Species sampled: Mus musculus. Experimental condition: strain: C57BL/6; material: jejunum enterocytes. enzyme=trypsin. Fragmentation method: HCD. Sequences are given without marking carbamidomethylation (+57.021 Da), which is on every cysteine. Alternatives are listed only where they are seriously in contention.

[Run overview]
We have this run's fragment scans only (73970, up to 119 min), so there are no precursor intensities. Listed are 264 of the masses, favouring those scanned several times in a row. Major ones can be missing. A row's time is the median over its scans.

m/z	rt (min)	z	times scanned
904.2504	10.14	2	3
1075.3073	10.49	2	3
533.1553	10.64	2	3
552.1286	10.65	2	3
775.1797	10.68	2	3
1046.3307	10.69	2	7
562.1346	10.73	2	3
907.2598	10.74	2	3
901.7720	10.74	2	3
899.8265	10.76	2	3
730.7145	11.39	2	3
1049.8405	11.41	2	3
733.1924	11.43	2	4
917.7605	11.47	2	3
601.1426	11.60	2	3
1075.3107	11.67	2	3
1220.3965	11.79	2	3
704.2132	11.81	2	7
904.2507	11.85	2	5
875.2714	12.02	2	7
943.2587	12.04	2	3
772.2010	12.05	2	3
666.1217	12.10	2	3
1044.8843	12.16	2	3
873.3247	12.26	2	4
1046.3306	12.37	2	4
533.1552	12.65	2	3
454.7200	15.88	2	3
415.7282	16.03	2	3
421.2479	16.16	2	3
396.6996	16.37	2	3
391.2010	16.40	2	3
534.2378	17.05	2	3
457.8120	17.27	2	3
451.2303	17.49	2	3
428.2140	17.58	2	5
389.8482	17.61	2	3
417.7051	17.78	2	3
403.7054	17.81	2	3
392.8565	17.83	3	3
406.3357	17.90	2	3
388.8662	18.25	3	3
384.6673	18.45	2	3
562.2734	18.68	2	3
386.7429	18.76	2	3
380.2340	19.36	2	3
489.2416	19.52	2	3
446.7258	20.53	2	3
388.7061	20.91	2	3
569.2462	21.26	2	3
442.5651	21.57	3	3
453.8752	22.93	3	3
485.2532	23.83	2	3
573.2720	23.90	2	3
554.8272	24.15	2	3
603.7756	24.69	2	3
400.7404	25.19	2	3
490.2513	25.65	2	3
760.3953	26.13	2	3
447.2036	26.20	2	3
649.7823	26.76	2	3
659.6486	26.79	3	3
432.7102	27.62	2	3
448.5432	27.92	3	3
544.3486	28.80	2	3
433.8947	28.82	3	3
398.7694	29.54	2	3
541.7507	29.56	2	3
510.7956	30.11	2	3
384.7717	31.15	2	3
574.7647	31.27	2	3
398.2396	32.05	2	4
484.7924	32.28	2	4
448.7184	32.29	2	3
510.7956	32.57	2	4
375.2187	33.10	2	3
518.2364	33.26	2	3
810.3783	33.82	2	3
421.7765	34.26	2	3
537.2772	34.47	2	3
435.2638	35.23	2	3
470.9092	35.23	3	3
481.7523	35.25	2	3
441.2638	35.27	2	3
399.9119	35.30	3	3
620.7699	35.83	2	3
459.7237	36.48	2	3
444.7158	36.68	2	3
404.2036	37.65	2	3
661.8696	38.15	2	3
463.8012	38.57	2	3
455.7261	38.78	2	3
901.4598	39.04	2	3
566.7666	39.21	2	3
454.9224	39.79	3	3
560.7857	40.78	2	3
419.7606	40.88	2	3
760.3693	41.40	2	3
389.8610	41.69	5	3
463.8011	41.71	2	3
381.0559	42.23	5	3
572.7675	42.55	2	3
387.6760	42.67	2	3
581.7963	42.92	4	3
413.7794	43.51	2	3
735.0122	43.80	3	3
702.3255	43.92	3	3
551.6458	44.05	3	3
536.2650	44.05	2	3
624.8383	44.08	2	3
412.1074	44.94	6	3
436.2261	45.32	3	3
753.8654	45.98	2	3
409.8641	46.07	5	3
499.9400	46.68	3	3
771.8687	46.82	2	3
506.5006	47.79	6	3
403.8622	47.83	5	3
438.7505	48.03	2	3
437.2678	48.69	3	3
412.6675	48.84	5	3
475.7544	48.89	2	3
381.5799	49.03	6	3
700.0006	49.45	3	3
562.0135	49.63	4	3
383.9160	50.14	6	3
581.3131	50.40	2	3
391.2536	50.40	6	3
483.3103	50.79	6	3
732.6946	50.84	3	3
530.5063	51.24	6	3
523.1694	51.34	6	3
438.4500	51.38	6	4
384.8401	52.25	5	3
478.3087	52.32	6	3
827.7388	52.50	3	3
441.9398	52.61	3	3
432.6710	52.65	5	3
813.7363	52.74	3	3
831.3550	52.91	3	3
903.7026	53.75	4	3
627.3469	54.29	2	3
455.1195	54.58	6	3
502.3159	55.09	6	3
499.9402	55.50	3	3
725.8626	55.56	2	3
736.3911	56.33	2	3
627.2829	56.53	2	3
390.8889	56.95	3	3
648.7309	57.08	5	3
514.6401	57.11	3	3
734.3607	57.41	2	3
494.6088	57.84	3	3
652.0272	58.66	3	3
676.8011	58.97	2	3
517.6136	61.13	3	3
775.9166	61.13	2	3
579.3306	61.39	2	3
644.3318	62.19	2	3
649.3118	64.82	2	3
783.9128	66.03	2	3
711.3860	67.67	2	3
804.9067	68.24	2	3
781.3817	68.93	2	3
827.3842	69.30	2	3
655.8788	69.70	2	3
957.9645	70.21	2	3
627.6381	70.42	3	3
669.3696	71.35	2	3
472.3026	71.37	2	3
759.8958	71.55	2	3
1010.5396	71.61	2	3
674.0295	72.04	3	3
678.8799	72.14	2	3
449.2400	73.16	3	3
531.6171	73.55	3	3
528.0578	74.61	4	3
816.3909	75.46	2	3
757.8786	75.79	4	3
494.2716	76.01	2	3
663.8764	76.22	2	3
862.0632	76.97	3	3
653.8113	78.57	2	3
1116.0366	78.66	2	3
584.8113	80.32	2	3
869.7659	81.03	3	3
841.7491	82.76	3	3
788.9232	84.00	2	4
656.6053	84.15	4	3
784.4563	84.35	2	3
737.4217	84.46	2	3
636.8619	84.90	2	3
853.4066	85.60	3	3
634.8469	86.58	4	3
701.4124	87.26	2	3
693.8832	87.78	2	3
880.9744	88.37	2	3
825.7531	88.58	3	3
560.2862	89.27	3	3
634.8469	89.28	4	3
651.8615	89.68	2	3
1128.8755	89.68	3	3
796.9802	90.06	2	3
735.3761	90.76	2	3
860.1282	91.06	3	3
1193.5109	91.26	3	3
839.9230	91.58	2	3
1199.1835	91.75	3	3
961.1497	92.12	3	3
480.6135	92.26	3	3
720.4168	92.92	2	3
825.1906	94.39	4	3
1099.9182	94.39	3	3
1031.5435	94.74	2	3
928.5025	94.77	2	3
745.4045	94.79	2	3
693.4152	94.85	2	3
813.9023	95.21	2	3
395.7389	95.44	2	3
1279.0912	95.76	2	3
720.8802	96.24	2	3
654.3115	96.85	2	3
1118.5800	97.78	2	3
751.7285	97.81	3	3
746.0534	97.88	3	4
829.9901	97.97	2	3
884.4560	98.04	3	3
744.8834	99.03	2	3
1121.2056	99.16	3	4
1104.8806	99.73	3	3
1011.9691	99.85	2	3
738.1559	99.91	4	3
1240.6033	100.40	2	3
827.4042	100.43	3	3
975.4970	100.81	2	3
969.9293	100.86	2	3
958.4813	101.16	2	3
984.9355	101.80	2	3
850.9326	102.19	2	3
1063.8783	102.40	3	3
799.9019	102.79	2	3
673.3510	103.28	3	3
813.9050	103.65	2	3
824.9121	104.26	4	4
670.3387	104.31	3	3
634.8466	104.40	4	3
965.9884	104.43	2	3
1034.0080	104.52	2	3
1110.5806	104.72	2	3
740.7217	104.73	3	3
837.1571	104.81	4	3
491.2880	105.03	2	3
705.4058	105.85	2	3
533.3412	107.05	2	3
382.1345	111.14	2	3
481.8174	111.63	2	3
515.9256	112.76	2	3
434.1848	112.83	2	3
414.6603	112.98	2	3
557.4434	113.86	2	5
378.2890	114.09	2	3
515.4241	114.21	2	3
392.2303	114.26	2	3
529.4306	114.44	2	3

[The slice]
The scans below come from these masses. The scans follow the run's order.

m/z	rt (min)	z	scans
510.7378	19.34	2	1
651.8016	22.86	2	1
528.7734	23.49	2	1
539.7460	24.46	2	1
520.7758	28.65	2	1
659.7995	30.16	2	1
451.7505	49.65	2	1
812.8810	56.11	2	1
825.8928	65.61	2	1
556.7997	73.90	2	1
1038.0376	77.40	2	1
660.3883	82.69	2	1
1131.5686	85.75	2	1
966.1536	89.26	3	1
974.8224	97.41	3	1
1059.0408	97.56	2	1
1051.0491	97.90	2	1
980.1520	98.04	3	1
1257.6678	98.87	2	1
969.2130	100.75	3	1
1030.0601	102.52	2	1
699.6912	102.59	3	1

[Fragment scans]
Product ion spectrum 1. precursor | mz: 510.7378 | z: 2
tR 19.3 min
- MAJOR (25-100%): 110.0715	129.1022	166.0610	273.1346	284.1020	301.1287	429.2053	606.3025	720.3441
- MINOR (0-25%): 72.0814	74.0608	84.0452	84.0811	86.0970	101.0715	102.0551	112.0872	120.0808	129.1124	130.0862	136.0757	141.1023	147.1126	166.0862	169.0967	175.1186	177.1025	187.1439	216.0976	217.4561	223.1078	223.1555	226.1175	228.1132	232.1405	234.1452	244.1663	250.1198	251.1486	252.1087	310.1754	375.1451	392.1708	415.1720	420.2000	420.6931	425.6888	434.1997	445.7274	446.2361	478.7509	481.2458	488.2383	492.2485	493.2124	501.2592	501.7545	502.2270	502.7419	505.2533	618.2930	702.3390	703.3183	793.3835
Proposed peptides:
1) YHNTICGR | secure
Explained peaks:
* 175.1186 = y1
* 232.1405 = y2
* 392.1708 = y3
* 505.2533 = y4
* 606.3025 = y5
* 720.3441 = y6
* 429.2053 = y7(2+)
* 301.1287 = b2
* 415.1720 = b3
* 375.1451 = y3-NH3
* 702.3390 = y6-H2O
* 703.3183 = y6-NH3
* 420.2000 = y7-H2O(2+)
* 420.6931 = y7-NH3(2+)
* 273.1346 = a2
* 502.2270 = parent-NH3(2+)
* 216.0976 = NT internal
* 252.1087 = HN internal
* 74.0608 = T immonium
* 86.0970 = L/I immonium
* 110.0715 = H immonium
* 112.0872 = R-NH3 immonium
* 129.1124 = R immonium
* 136.0757 = Y immonium

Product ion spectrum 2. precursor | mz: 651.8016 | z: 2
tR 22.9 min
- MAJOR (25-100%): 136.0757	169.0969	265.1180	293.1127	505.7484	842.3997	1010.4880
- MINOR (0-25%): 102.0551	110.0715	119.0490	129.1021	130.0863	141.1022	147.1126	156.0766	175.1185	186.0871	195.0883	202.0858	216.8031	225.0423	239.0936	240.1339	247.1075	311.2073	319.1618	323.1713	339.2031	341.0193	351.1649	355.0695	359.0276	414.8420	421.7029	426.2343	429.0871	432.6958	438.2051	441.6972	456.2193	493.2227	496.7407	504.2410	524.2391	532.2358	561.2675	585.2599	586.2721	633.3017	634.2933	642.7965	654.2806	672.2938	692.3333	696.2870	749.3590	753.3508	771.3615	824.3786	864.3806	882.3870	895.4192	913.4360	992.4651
Proposed peptides:
1) YEPAAVSEHGDK | secure
Explained peaks:
* 147.1126 = y1
* 319.1618 = y3
* 456.2193 = y4
* 585.2599 = y5
* 672.2938 = y6
* 771.3615 = y7
* 842.3997 = y8
* 421.7029 = y8(2+)
* 913.4360 = y9
* 1010.4880 = y10
* 505.7484 = y10(2+)
* 293.1127 = b2
* 532.2358 = b5
* 129.1021 = y1-H2O
* 130.0863 = y1-NH3
* 438.2051 = y4-H2O
* 654.2806 = y6-H2O
* 753.3508 = y7-H2O
* 895.4192 = y9-H2O
* 496.7407 = y10-H2O(2+)
* 561.2675 = y11-H2O(2+)
* 265.1180 = a2
* 504.2410 = a5
* 642.7965 = parent-H2O(2+)
* 141.1022 = PA-CO internal
* 169.0969 = PA internal
* 195.0883 = HG internal
* 240.1339 = PAA internal
* 339.2031 = PAAV internal
* 426.2343 = PAAVS internal
* 102.0551 = E immonium
* 110.0715 = H immonium
* 136.0757 = Y immonium

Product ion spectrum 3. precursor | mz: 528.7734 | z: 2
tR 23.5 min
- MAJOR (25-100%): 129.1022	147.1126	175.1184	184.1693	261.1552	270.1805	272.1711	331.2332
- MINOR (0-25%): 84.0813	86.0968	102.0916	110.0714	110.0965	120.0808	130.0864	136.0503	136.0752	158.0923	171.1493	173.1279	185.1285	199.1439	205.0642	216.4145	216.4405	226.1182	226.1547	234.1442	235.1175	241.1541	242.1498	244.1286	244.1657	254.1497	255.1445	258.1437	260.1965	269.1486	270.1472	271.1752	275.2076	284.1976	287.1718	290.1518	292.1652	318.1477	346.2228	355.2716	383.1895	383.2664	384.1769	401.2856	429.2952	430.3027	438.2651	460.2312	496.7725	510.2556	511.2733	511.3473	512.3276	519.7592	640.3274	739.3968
Proposed peptides:
1) M[Oxidation]GIVSDYKK | secure
Explained peaks:
* 147.1126 = y1
* 275.2076 = y2
* 640.3274 = y5
* 739.3968 = y6
* 205.0642 = b2
* 318.1477 = b3
* 129.1022 = y1-H2O
* 130.0864 = y1-NH3
* 254.1497 = b3-CH4SO
* 290.1518 = a3
* 496.7725 = parent-CH4SO(2+)
* 84.0813 = K-NH3 immonium
* 86.0968 = L/I immonium
* 136.0752 = Y immonium

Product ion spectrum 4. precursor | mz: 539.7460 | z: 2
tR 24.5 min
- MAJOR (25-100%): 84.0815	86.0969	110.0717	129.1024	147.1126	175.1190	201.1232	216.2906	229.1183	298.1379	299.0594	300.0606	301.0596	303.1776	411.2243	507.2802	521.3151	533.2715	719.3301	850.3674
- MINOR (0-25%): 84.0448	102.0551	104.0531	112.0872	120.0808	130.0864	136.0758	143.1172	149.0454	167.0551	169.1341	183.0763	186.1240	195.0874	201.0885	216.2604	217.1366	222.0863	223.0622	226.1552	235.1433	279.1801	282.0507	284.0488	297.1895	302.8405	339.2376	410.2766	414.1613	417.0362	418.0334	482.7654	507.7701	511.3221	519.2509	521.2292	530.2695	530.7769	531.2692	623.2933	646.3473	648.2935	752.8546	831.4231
Proposed peptides:
1) VEMAETDQR | secure
Explained peaks:
* 175.1190 = y1
* 303.1776 = y2
* 519.2509 = y4
* 648.2935 = y5
* 719.3301 = y6
* 850.3674 = y7
* 229.1183 = b2
* 201.1232 = a2
* 84.0448 = E-H2O immonium
* 102.0551 = E immonium
* 104.0531 = M immonium
* 112.0872 = R-NH3 immonium

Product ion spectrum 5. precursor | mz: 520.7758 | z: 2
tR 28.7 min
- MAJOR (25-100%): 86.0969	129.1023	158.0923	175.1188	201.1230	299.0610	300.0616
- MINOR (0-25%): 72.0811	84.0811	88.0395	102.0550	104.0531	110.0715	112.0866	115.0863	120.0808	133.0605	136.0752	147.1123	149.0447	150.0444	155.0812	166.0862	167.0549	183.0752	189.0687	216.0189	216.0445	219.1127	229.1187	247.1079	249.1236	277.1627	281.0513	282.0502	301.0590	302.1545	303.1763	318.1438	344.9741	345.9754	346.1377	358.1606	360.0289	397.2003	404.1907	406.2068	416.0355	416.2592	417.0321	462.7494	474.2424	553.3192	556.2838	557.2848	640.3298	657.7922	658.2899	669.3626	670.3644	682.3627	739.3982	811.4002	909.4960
Compared with scan 3, the neutral mass is about 16.00 Da lighter. Recurring here: that scan's y1, y5 and y6. Moved by the same mass: scan 3's b2 to 189.0687, b3 to 302.1545.
Proposed peptides:
1) MGIVSDYKK | secure
Explained peaks:
* 147.1123 = y1
* 640.3298 = y5
* 739.3982 = y6
* 909.4960 = y8
* 189.0687 = b2
* 302.1545 = b3
* 129.1023 = y1-H2O
* 72.0811 = V immonium
* 84.0811 = K-NH3 immonium
* 86.0969 = L/I immonium
* 88.0395 = D immonium
* 104.0531 = M immonium
* 136.0752 = Y immonium
Probable co-eluting peptide: DIEEHLQR (2+, m/z 520.26): y1 175.1188, b2 229.1187, y2 303.1763, b3 358.1606, y3 416.2592, y4 553.3192, y5 682.3627, y6 811.4002

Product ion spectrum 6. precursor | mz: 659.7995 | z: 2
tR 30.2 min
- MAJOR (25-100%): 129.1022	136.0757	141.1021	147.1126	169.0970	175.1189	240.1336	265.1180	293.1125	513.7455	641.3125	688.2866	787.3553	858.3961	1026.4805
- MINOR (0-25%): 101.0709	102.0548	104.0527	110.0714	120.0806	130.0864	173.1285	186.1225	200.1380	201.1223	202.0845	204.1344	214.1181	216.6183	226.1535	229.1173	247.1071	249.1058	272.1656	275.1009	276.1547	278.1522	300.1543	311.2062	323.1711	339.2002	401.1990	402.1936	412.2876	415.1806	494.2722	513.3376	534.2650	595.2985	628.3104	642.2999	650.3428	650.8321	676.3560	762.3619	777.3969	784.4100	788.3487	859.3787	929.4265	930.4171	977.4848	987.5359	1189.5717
Against scan 2, this peptide measures about 16.00 Da heavier. Recurring here: scan 2's b2 and y1. Shifted by that mass: scan 2's y6 to 688.2866, y7 to 787.3553, y8 to 858.3961, y9 to 929.4265, y10 to 1026.4805.
Proposed peptides:
1) YEPAAVSEH[Oxidation]GDK | favoured
Explained peaks:
* 147.1126 = y1
* 688.2866 = y6
* 787.3553 = y7
* 858.3961 = y8
* 929.4265 = y9
* 1026.4805 = y10
* 513.7455 = y10(2+)
* 293.1125 = b2
* 129.1022 = y1-H2O
* 130.0864 = y1-NH3
* 275.1009 = b2-H2O
* 265.1180 = a2
* 141.1021 = PA-CO internal
* 169.0970 = PA internal
* 240.1336 = PAA internal
* 339.2002 = PAAV internal
* 102.0548 = E immonium
* 110.0714 = H immonium
* 136.0757 = Y immonium

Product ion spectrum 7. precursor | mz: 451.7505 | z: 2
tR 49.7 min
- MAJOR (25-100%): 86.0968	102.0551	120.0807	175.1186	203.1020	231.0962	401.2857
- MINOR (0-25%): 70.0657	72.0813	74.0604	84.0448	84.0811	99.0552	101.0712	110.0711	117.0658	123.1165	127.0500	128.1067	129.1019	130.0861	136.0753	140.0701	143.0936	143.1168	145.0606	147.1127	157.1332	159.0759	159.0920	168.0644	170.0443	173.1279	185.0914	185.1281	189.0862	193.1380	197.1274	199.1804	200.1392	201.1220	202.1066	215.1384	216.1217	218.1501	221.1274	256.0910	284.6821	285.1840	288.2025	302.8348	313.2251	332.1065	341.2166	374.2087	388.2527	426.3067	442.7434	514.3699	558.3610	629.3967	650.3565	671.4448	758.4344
Proposed peptides:
1) GSEDLLLR | secure
Explained peaks:
* 175.1186 = y1
* 288.2025 = y2
* 401.2857 = y3
* 514.3699 = y4
* 629.3967 = y5
* 758.4344 = y6
* 145.0606 = b2
* 127.0500 = b2-H2O
* 256.0910 = b3-H2O
* 117.0658 = a2
* 442.7434 = parent-H2O(2+)
* 332.1065 = SED internal
* 84.0448 = E-H2O immonium
* 86.0968 = L/I immonium
* 102.0551 = E immonium

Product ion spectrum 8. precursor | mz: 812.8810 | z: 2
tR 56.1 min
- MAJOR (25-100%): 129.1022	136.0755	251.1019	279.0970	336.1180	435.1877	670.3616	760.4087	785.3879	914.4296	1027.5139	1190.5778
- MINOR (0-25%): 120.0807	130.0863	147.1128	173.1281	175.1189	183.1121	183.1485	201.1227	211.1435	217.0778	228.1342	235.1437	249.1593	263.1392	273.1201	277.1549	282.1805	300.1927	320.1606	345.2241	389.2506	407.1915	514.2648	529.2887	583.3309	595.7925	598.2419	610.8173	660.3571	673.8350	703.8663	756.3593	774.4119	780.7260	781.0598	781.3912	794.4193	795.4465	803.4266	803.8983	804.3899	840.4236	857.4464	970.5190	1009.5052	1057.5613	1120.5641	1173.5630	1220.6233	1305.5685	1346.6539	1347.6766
Proposed peptides:
1) DYGVYLEDSGHTLR | secure
Explained peaks:
* 175.1189 = y1
* 389.2506 = y3
* 583.3309 = y5
* 670.3616 = y6
* 785.3879 = y7
* 914.4296 = y8
* 1027.5139 = y9
* 514.2648 = y9(2+)
* 1190.5778 = y10
* 595.7925 = y10(2+)
* 1346.6539 = y12
* 673.8350 = y12(2+)
* 279.0970 = b2
* 336.1180 = b3
* 435.1877 = b4
* 1009.5052 = y9-H2O
* 1173.5630 = y10-NH3
* 251.1019 = a2
* 407.1915 = a4
* 235.1437 = VY-CO internal
* 249.1593 = YL-CO internal
* 263.1392 = VY internal
* 277.1549 = YL internal
* 320.1606 = YGV internal
* 136.0755 = Y immonium

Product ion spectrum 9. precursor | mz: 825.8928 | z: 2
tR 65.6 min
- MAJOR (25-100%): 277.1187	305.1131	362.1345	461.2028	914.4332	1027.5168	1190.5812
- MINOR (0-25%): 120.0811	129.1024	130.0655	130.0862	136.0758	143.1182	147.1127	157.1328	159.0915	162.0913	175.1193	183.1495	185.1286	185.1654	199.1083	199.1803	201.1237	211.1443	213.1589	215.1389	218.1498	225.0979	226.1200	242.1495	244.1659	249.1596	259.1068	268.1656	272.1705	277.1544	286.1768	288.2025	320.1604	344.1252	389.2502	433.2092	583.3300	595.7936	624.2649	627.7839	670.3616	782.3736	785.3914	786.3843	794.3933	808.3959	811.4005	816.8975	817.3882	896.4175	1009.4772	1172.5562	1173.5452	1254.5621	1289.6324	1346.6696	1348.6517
Against scan 8, this peptide measures about 26.02 Da heavier. Recurring here: that scan's y5, y6, y7, y8, y9, y10, y10(2+) and y12. Shifted by that mass: that scan's b2 to 305.1131, b3 to 362.1345, b4 to 461.2028.
Proposed peptides:
1) [Delta:H(2)C(2)]-DYGVYLEDSGHTLR | probable
Explained peaks:
* 175.1193 = y1
* 288.2025 = y2
* 389.2502 = y3
* 583.3300 = y5
* 670.3616 = y6
* 785.3914 = y7
* 914.4332 = y8
* 1027.5168 = y9
* 1190.5812 = y10
* 595.7936 = y10(2+)
* 1346.6696 = y12
* 305.1131 = b2
* 362.1345 = b3
* 461.2028 = b4
* 624.2649 = b5
* 896.4175 = y8-H2O
* 1173.5452 = y10-NH3
* 344.1252 = b3-H2O
* 277.1187 = a2
* 433.2092 = a4
* 215.1389 = TL internal
* 249.1596 = YL-CO internal
* 277.1544 = YL internal
* 320.1604 = YGV internal
* 136.0758 = Y immonium

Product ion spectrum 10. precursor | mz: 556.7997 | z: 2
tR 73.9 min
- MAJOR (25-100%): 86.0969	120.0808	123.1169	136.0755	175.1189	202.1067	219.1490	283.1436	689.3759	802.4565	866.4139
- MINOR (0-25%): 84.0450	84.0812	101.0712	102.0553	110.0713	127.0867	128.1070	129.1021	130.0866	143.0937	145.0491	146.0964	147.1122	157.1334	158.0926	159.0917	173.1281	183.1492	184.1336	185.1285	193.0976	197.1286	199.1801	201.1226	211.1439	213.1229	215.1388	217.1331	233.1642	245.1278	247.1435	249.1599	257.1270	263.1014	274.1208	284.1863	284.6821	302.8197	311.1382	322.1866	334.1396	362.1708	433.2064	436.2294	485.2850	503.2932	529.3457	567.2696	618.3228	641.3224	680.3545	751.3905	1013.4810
Proposed peptides:
1) YFLCLQLR | secure
Explained peaks:
* 175.1189 = y1
* 529.3457 = y4
* 689.3759 = y5
* 802.4565 = y6
* 311.1382 = b2
* 158.0926 = y1-NH3
* 283.1436 = a2
* 274.1208 = LC internal
* 84.0450 = Q-NH3 immonium
* 86.0969 = L/I immonium
* 101.0712 = Q immonium
* 120.0808 = F immonium
* 136.0755 = Y immonium
Probable co-eluting peptide: VFDAIMNFR (2+, m/z 556.78): b2 247.1435, y2 322.1866, b3 362.1708, b4 433.2064, y3 436.2294, y4 567.2696, y5 680.3545, y6 751.3905, y7 866.4139, y8 1013.4810

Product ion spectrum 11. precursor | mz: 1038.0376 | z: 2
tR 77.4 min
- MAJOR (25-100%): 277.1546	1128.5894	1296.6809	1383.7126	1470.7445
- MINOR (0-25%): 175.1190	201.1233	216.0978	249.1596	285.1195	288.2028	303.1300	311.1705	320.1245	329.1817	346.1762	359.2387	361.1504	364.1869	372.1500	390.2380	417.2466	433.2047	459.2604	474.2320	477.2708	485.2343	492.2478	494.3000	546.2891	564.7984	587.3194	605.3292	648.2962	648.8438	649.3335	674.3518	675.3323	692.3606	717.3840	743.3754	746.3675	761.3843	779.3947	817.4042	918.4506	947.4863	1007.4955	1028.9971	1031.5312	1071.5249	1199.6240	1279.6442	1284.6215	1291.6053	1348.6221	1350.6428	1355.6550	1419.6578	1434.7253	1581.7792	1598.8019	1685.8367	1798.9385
Proposed peptides:
1) YLLSQSSPAPLTAAEEELR | secure
Explained peaks:
* 175.1190 = y1
* 288.2028 = y2
* 417.2466 = y3
* 546.2891 = y4
* 675.3323 = y5
* 746.3675 = y6
* 817.4042 = y7
* 918.4506 = y8
* 1031.5312 = y9
* 1128.5894 = y10
* 564.7984 = y10(2+)
* 1199.6240 = y11
* 1296.6809 = y12
* 648.8438 = y12(2+)
* 1383.7126 = y13
* 1470.7445 = y14
* 1598.8019 = y15
* 1685.8367 = y16
* 277.1546 = b2
* 390.2380 = b3
* 477.2708 = b4
* 605.3292 = b5
* 692.3606 = b6
* 779.3947 = b7
* 947.4863 = b9
* 1279.6442 = y12-NH3
* 1581.7792 = y15-NH3
* 459.2604 = b4-H2O
* 587.3194 = b5-H2O
* 674.3518 = b6-H2O
* 761.3843 = b7-H2O
* 249.1596 = a2
* 201.1233 = LS internal
* 216.0978 = SQ internal
* 285.1195 = SQS-H2O internal
* 303.1300 = SQS internal
* 311.1705 = LSQ-H2O internal
* 329.1817 = LSQ internal

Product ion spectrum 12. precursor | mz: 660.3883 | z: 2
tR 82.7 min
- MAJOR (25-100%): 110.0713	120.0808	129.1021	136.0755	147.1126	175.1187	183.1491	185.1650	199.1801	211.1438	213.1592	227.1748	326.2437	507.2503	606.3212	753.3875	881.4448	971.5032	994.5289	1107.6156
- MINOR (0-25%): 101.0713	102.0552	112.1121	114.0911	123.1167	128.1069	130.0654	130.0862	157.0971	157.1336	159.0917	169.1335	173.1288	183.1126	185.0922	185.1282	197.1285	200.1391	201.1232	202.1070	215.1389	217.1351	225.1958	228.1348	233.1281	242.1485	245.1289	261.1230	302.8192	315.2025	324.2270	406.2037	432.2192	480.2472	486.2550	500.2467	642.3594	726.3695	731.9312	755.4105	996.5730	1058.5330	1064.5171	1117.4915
Proposed peptides:
1) VLLLQFVTGSSR | secure
Explained peaks:
* 175.1187 = y1
* 406.2037 = y4
* 507.2503 = y5
* 606.3212 = y6
* 753.3875 = y7
* 881.4448 = y8
* 994.5289 = y9
* 1107.6156 = y10
* 213.1592 = b2
* 326.2437 = b3
* 432.2192 = y8-H2O(2+)
* 185.1650 = a2
* 101.0713 = Q immonium
* 120.0808 = F immonium

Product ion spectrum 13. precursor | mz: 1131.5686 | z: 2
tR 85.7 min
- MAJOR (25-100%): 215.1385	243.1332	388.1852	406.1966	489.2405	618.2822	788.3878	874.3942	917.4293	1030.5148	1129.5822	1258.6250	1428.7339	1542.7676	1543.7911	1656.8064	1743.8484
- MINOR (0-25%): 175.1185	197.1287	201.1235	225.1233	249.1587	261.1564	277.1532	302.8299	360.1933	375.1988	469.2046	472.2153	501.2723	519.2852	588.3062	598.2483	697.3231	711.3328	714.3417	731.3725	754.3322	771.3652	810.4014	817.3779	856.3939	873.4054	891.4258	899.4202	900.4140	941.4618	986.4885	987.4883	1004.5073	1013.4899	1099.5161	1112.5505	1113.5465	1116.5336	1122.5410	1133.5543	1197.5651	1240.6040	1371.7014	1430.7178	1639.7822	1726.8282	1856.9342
Proposed peptides:
1) ELYLSNNGIEVIEGLENNNK | secure
Explained peaks:
* 261.1564 = y2
* 375.1988 = y3
* 489.2405 = y4
* 618.2822 = y5
* 731.3725 = y6
* 788.3878 = y7
* 917.4293 = y8
* 1030.5148 = y9
* 1129.5822 = y10
* 1258.6250 = y11
* 1371.7014 = y12
* 1428.7339 = y13
* 1542.7676 = y14
* 1656.8064 = y15
* 1743.8484 = y16
* 1856.9342 = y17
* 243.1332 = b2
* 406.1966 = b3
* 519.2852 = b4
* 891.4258 = b8
* 1004.5073 = b9
* 1133.5543 = b10
* 472.2153 = y4-NH3
* 714.3417 = y6-NH3
* 771.3652 = y7-NH3
* 899.4202 = y8-H2O
* 900.4140 = y8-NH3
* 1013.4899 = y9-NH3
* 1112.5505 = y10-NH3
* 1240.6040 = y11-H2O
* 1639.7822 = y15-NH3
* 1726.8282 = y16-NH3
* 225.1233 = b2-H2O
* 388.1852 = b3-H2O
* 501.2723 = b4-H2O
* 588.3062 = b5-H2O
* 817.3779 = b7-NH3
* 873.4054 = b8-H2O
* 874.3942 = b8-NH3
* 986.4885 = b9-H2O
* 987.4883 = b9-NH3
* 215.1385 = a2
* 201.1235 = LS internal
* 249.1587 = LY-CO internal
* 277.1532 = LY internal
* 1113.5465 = y10-NH3 M+1

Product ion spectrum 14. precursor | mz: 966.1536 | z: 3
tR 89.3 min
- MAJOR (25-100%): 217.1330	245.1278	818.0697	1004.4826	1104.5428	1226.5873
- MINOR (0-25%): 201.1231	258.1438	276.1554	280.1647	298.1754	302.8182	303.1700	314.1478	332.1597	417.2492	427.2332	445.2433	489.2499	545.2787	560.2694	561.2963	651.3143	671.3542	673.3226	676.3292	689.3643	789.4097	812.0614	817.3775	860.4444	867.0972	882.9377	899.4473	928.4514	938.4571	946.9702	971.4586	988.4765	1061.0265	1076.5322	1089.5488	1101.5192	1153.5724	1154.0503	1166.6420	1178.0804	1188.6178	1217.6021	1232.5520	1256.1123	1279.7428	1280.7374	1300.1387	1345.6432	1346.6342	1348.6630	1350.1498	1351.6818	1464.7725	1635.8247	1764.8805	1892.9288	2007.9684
Proposed peptides:
1) LSPFPFSIDQEGNIYVTQALDREEK | secure
Explained peaks:
* 276.1554 = y2
* 561.2963 = y4
* 676.3292 = y5
* 789.4097 = y6
* 860.4444 = y7
* 1089.5488 = y9
* 545.2787 = y9(2+)
* 1188.6178 = y10
* 1351.6818 = y11
* 1464.7725 = y12
* 1635.8247 = y14
* 1764.8805 = y15
* 882.9377 = y15(2+)
* 1892.9288 = y16
* 946.9702 = y16(2+)
* 2007.9684 = y17
* 1004.4826 = y17(2+)
* 1061.0265 = y18(2+)
* 1104.5428 = y19(2+)
* 1178.0804 = y20(2+)
* 1226.5873 = y21(2+)
* 1300.1387 = y22(2+)
* 867.0972 = y22(3+)
* 1348.6630 = y23(2+)
* 899.4473 = y23(3+)
* 928.4514 = y24(3+)
* 201.1231 = b2
* 298.1754 = b3
* 445.2433 = b4
* 689.3643 = b6
* 258.1438 = y2-H2O
* 938.4571 = y16-NH3(2+)
* 1217.6021 = y21-H2O(2+)
* 280.1647 = b3-H2O
* 427.2332 = b4-H2O
* 671.3542 = b6-H2O
* 417.2492 = a4
* 217.1330 = PF-CO internal
* 245.1278 = PF internal
* 314.1478 = SPF-H2O internal
* 332.1597 = SPF internal
* 489.2499 = PFPF internal
* 560.2694 = PFSID internal

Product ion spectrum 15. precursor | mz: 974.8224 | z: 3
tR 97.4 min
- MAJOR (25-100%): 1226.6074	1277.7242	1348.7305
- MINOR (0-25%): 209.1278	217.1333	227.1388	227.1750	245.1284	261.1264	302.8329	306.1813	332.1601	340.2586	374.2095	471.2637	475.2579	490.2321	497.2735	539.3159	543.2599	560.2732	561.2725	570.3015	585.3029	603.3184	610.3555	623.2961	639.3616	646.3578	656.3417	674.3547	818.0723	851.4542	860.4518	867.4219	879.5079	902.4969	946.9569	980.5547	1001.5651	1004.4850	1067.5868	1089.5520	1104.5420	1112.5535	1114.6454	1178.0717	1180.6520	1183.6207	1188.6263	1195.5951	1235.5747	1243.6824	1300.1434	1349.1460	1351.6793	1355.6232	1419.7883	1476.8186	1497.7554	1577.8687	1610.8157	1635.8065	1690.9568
Compared with scan 14, this peptide measures about 26.01 Da heavier. Recurring here: scan 14's y11, y14, y16(2+), y17(2+), y19(2+), y20(2+), y21(2+) and y22(2+).
Proposed peptides:
1) [Delta:H(2)C(2)]-LSPFPFSIDQEGNIYVTQALDREEK | probable
Explained peaks:
* 860.4518 = y7
* 1089.5520 = y9
* 1188.6263 = y10
* 1351.6793 = y11
* 1635.8065 = y14
* 946.9569 = y16(2+)
* 1004.4850 = y17(2+)
* 1104.5420 = y19(2+)
* 1178.0717 = y20(2+)
* 1226.6074 = y21(2+)
* 1300.1434 = y22(2+)
* 227.1388 = b2
* 471.2637 = b4
* 209.1278 = b2-H2O
* 306.1813 = b3-H2O

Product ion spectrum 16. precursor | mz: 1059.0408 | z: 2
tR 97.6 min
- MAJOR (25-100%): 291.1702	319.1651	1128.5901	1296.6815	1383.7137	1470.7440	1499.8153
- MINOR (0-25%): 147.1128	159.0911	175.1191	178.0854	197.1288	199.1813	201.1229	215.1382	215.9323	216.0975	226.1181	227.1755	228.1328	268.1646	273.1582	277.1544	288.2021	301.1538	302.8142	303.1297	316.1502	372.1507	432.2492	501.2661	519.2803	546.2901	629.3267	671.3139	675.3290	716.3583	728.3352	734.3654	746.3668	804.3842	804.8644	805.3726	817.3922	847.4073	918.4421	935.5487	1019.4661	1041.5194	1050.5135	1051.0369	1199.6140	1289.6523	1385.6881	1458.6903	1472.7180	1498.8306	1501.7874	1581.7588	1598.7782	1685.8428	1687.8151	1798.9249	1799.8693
Compared with scan 11, this peptide measures about 42.01 Da heavier. The peaks in common include scan 11's y6, y7, y10, y12, y13, y14, y15 and y16. Moved by the same mass: that scan's b2 to 319.1651, b3 to 432.2492, b4 to 519.2803, b6 to 734.3654.
Proposed peptides:
1) [Acetyl]-YLLSQSSPAPLTAAEEELR | favoured
Explained peaks:
* 175.1191 = y1
* 288.2021 = y2
* 546.2901 = y4
* 675.3290 = y5
* 746.3668 = y6
* 817.3922 = y7
* 1128.5901 = y10
* 1296.6815 = y12
* 1383.7137 = y13
* 1470.7440 = y14
* 1598.7782 = y15
* 1685.8428 = y16
* 1798.9249 = y17
* 319.1651 = b2
* 432.2492 = b3
* 519.2803 = b4
* 734.3654 = b6
* 1199.6140 = b11
* 1581.7588 = y15-NH3
* 301.1538 = b2-H2O
* 501.2661 = b4-H2O
* 629.3267 = b5-H2O
* 716.3583 = b6-H2O
* 804.3842 = b7-NH3
* 178.0854 = a1
* 291.1702 = a2
* 1050.5135 = parent-NH3(2+)
* 197.1288 = LT-H2O internal
* 199.1813 = LL-CO internal
* 201.1229 = LS internal
* 215.1382 = LT internal
* 216.0975 = SQ internal
* 227.1755 = LL internal
* 303.1297 = SQS internal

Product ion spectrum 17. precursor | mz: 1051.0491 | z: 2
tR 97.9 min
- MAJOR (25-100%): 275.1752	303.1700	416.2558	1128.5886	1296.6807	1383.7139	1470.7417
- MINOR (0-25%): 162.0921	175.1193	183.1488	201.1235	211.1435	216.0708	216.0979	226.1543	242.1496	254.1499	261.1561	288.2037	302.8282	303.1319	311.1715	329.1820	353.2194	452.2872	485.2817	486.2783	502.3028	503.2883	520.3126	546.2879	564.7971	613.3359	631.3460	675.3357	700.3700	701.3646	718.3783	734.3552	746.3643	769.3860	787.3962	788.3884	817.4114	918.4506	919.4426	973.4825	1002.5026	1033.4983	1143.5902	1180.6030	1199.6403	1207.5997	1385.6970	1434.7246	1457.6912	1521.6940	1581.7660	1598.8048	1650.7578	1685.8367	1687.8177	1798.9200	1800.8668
Against scan 11, this peptide measures about 26.02 Da heavier. The peaks in common include that scan's y10, y10(2+), y11, y12, y13, y14, y15 and y16. Shifted by that mass: scan 11's b2 to 303.1700, b3 to 416.2558, b4 to 503.2883, b5 to 631.3460, b6 to 718.3783.
Proposed peptides:
1) [Delta:H(2)C(2)]-YLLSQSSPAPLTAAEEELR | probable
Explained peaks:
* 175.1193 = y1
* 288.2037 = y2
* 546.2879 = y4
* 675.3357 = y5
* 746.3643 = y6
* 817.4114 = y7
* 918.4506 = y8
* 1128.5886 = y10
* 564.7971 = y10(2+)
* 1199.6403 = y11
* 1296.6807 = y12
* 1383.7139 = y13
* 1470.7417 = y14
* 1598.8048 = y15
* 1685.8367 = y16
* 1798.9200 = y17
* 303.1700 = b2
* 416.2558 = b3
* 503.2883 = b4
* 631.3460 = b5
* 718.3783 = b6
* 1581.7660 = y15-NH3
* 485.2817 = b4-H2O
* 613.3359 = b5-H2O
* 700.3700 = b6-H2O
* 787.3962 = b7-H2O
* 788.3884 = b7-NH3
* 162.0921 = a1
* 275.1752 = a2
* 183.1488 = PL-CO internal
* 201.1235 = LS internal
* 211.1435 = PL internal
* 216.0979 = SQ internal
* 303.1319 = SQS internal
* 311.1715 = LSQ-H2O internal
* 329.1820 = LSQ internal

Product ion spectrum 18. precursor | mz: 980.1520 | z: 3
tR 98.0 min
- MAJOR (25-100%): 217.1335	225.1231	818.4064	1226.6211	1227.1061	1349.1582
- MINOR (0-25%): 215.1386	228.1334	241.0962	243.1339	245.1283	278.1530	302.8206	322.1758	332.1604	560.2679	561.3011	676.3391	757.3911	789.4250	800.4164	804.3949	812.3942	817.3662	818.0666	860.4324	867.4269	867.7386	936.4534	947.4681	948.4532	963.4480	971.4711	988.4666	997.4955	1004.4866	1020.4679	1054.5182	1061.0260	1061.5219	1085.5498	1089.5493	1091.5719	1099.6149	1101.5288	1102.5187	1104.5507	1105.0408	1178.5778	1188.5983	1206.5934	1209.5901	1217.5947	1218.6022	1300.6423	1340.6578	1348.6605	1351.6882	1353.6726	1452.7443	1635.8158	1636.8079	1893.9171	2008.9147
Against scan 14, this peptide measures about 42.00 Da heavier. The peaks in common include scan 14's y9, y10, y11, y14, y17(2+), y18(2+), y19(2+) and y23(2+).
Proposed peptides:
1) [Acetyl]-LSPFPFSIDQEGNIYVTQALDREEK | probable
Explained peaks:
* 561.3011 = y4
* 676.3391 = y5
* 789.4250 = y6
* 860.4324 = y7
* 1089.5493 = y9
* 1188.5983 = y10
* 1351.6882 = y11
* 1635.8158 = y14
* 1004.4866 = y17(2+)
* 1061.0260 = y18(2+)
* 1104.5507 = y19(2+)
* 1226.6211 = y21(2+)
* 1348.6605 = y23(2+)
* 243.1339 = b2
* 818.4064 = b7
* 971.4711 = y8-NH3
* 1217.5947 = y21-H2O(2+)
* 225.1231 = b2-H2O
* 322.1758 = b3-H2O
* 215.1386 = a2
* 332.1604 = SPF internal
* 560.2679 = PFSID internal
* 1061.5219 = y18(2+) M+1
* 1636.8079 = y14 M+1

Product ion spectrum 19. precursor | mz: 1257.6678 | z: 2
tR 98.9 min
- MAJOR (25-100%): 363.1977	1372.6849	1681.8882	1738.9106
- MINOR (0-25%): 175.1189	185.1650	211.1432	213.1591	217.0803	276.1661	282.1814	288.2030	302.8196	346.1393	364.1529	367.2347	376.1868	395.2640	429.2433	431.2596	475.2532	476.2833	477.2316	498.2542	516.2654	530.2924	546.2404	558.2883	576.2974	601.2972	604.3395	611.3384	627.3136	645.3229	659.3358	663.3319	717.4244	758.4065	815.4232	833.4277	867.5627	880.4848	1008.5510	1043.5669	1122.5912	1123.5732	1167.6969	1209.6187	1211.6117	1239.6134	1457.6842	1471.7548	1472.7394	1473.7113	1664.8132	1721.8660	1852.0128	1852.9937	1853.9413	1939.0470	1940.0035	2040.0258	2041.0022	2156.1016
Proposed peptides:
1) VLFDTSIGPLVYSNQYLQISTR | secure
Explained peaks:
* 175.1189 = y1
* 276.1661 = y2
* 363.1977 = y3
* 476.2833 = y4
* 604.3395 = y5
* 717.4244 = y6
* 880.4848 = y7
* 1008.5510 = y8
* 1122.5912 = y9
* 1209.6187 = y10
* 1372.6849 = y11
* 1471.7548 = y12
* 1681.8882 = y14
* 1738.9106 = y15
* 1852.0128 = y16
* 1939.0470 = y17
* 213.1591 = b2
* 475.2532 = b4
* 576.2974 = b5
* 663.3319 = b6
* 833.4277 = b8
* 1043.5669 = b10
* 1721.8660 = y15-NH3
* 558.2883 = b5-H2O
* 645.3229 = b6-H2O
* 758.4065 = b7-H2O
* 815.4232 = b8-H2O
* 185.1650 = a2
* 211.1432 = PL internal
* 217.0803 = DT internal
* 367.2347 = GPLV internal
* 376.1868 = LFD internal
* 477.2316 = LFDT internal

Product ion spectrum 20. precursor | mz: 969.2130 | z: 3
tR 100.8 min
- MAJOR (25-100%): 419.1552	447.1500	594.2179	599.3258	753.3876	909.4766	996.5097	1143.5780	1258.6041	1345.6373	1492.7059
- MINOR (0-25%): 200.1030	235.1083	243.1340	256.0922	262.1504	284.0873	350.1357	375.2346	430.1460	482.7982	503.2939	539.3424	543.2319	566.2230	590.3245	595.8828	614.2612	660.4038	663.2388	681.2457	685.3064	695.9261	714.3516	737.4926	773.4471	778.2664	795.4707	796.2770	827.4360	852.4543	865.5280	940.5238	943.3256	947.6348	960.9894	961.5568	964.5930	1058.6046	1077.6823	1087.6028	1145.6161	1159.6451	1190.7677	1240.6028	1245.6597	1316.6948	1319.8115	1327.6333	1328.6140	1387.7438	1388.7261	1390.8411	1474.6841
Proposed peptides:
1) GVLRPGTALVLLEAQAATGFIIDPVNNR | secure
Explained peaks:
* 599.3258 = y5
* 714.3516 = y6
* 827.4360 = y7
* 940.5238 = y8
* 1087.6028 = y9
* 1245.6597 = y11
* 1316.6948 = y12
* 1387.7438 = y13
* 865.5280 = b9
* 964.5930 = b10
* 482.7982 = b10(2+)
* 1077.6823 = b11
* 539.3424 = b11(2+)
* 1190.7677 = b12
* 595.8828 = b12(2+)
* 1319.8115 = b13
* 660.4038 = b13(2+)
* 1390.8411 = b14
* 695.9261 = b14(2+)
* 795.4707 = b16(2+)

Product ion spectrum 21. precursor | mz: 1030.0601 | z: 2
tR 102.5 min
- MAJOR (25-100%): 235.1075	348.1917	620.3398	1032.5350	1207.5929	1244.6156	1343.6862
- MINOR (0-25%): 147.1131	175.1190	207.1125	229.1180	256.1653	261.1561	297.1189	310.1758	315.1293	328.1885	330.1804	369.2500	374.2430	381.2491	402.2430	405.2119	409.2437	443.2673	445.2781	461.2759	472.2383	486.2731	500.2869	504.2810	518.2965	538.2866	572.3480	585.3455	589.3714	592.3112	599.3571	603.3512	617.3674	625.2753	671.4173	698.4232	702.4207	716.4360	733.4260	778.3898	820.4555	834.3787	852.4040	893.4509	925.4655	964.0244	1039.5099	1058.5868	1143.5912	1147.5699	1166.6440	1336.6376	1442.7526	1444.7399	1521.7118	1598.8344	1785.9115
Proposed peptides:
1) SFLIGVVVPDPDSLPSFAAK | secure
Explained peaks:
* 147.1131 = y1
* 620.3398 = y6
* 733.4260 = y7
* 820.4555 = y8
* 1032.5350 = y10
* 1147.5699 = y11
* 1244.6156 = y12
* 1343.6862 = y13
* 1442.7526 = y14
* 1598.8344 = y16
* 235.1075 = b2
* 348.1917 = b3
* 461.2759 = b4
* 518.2965 = b5
* 617.3674 = b6
* 716.4360 = b7
* 330.1804 = b3-H2O
* 443.2673 = b4-H2O
* 500.2869 = b5-H2O
* 599.3571 = b6-H2O
* 698.4232 = b7-H2O
* 207.1125 = a2
* 589.3714 = a6
* 256.1653 = GVV internal
* 369.2500 = IGVV internal
* 374.2430 = FLI internal

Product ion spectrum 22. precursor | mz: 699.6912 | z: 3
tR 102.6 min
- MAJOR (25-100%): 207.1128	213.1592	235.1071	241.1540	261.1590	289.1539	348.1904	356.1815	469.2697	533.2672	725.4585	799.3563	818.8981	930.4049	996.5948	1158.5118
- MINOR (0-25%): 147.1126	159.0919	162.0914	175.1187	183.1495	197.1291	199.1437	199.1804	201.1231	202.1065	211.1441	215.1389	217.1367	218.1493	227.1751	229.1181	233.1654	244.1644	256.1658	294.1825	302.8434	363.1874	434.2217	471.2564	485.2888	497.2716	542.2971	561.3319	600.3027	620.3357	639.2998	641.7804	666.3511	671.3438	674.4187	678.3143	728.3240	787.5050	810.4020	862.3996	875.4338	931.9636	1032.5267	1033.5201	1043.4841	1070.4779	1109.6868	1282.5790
Proposed peptides:
1) SFLIGVVVPDPDSLPSFAAK + a calcium ion in place of two protons (+37.947 Da) (site open) | uncertain
Explained peaks:
* 147.1126 = y1
* 218.1493 = y2
* 620.3357 = y6
* 1032.5267 = y10
* 1282.5790 = y12
* 641.7804 = y12(2+)
* 818.8981 = y16(2+)
* 875.4338 = y17(2+)
* 235.1071 = b2
* 348.1904 = b3
* 201.1231 = y2-NH3
* 207.1128 = a2

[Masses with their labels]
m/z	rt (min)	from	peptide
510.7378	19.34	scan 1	YHNTICGR
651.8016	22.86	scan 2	YEPAAVSEHGDK
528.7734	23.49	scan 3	M[Oxidation]GIVSDYKK
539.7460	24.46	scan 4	VEMAETDQR
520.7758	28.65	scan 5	MGIVSDYKK
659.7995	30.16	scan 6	YEPAAVSEH[Oxidation]GDK (uncertain)
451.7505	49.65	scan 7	GSEDLLLR
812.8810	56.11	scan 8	DYGVYLEDSGHTLR
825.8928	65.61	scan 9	[Delta:H(2)C(2)]-DYGVYLEDSGHTLR
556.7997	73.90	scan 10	YFLCLQLR
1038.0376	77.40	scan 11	YLLSQSSPAPLTAAEEELR
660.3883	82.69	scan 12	VLLLQFVTGSSR
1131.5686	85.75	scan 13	ELYLSNNGIEVIEGLENNNK
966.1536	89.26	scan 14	LSPFPFSIDQEGNIYVTQALDREEK
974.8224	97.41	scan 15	[Delta:H(2)C(2)]-LSPFPFSIDQEGNIYVTQALDREEK
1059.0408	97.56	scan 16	[Acetyl]-YLLSQSSPAPLTAAEEELR (uncertain)
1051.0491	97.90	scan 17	[Delta:H(2)C(2)]-YLLSQSSPAPLTAAEEELR
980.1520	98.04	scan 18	[Acetyl]-LSPFPFSIDQEGNIYVTQALDREEK
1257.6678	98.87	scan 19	VLFDTSIGPLVYSNQYLQISTR
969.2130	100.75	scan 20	GVLRPGTALVLLEAQAATGFIIDPVNNR
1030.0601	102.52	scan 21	SFLIGVVVPDPDSLPSFAAK
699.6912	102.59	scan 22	SFLIGVVVPDPDSLPSFAAK + a calcium ion in place of two protons (+37.947 Da) (site open) (only a guess)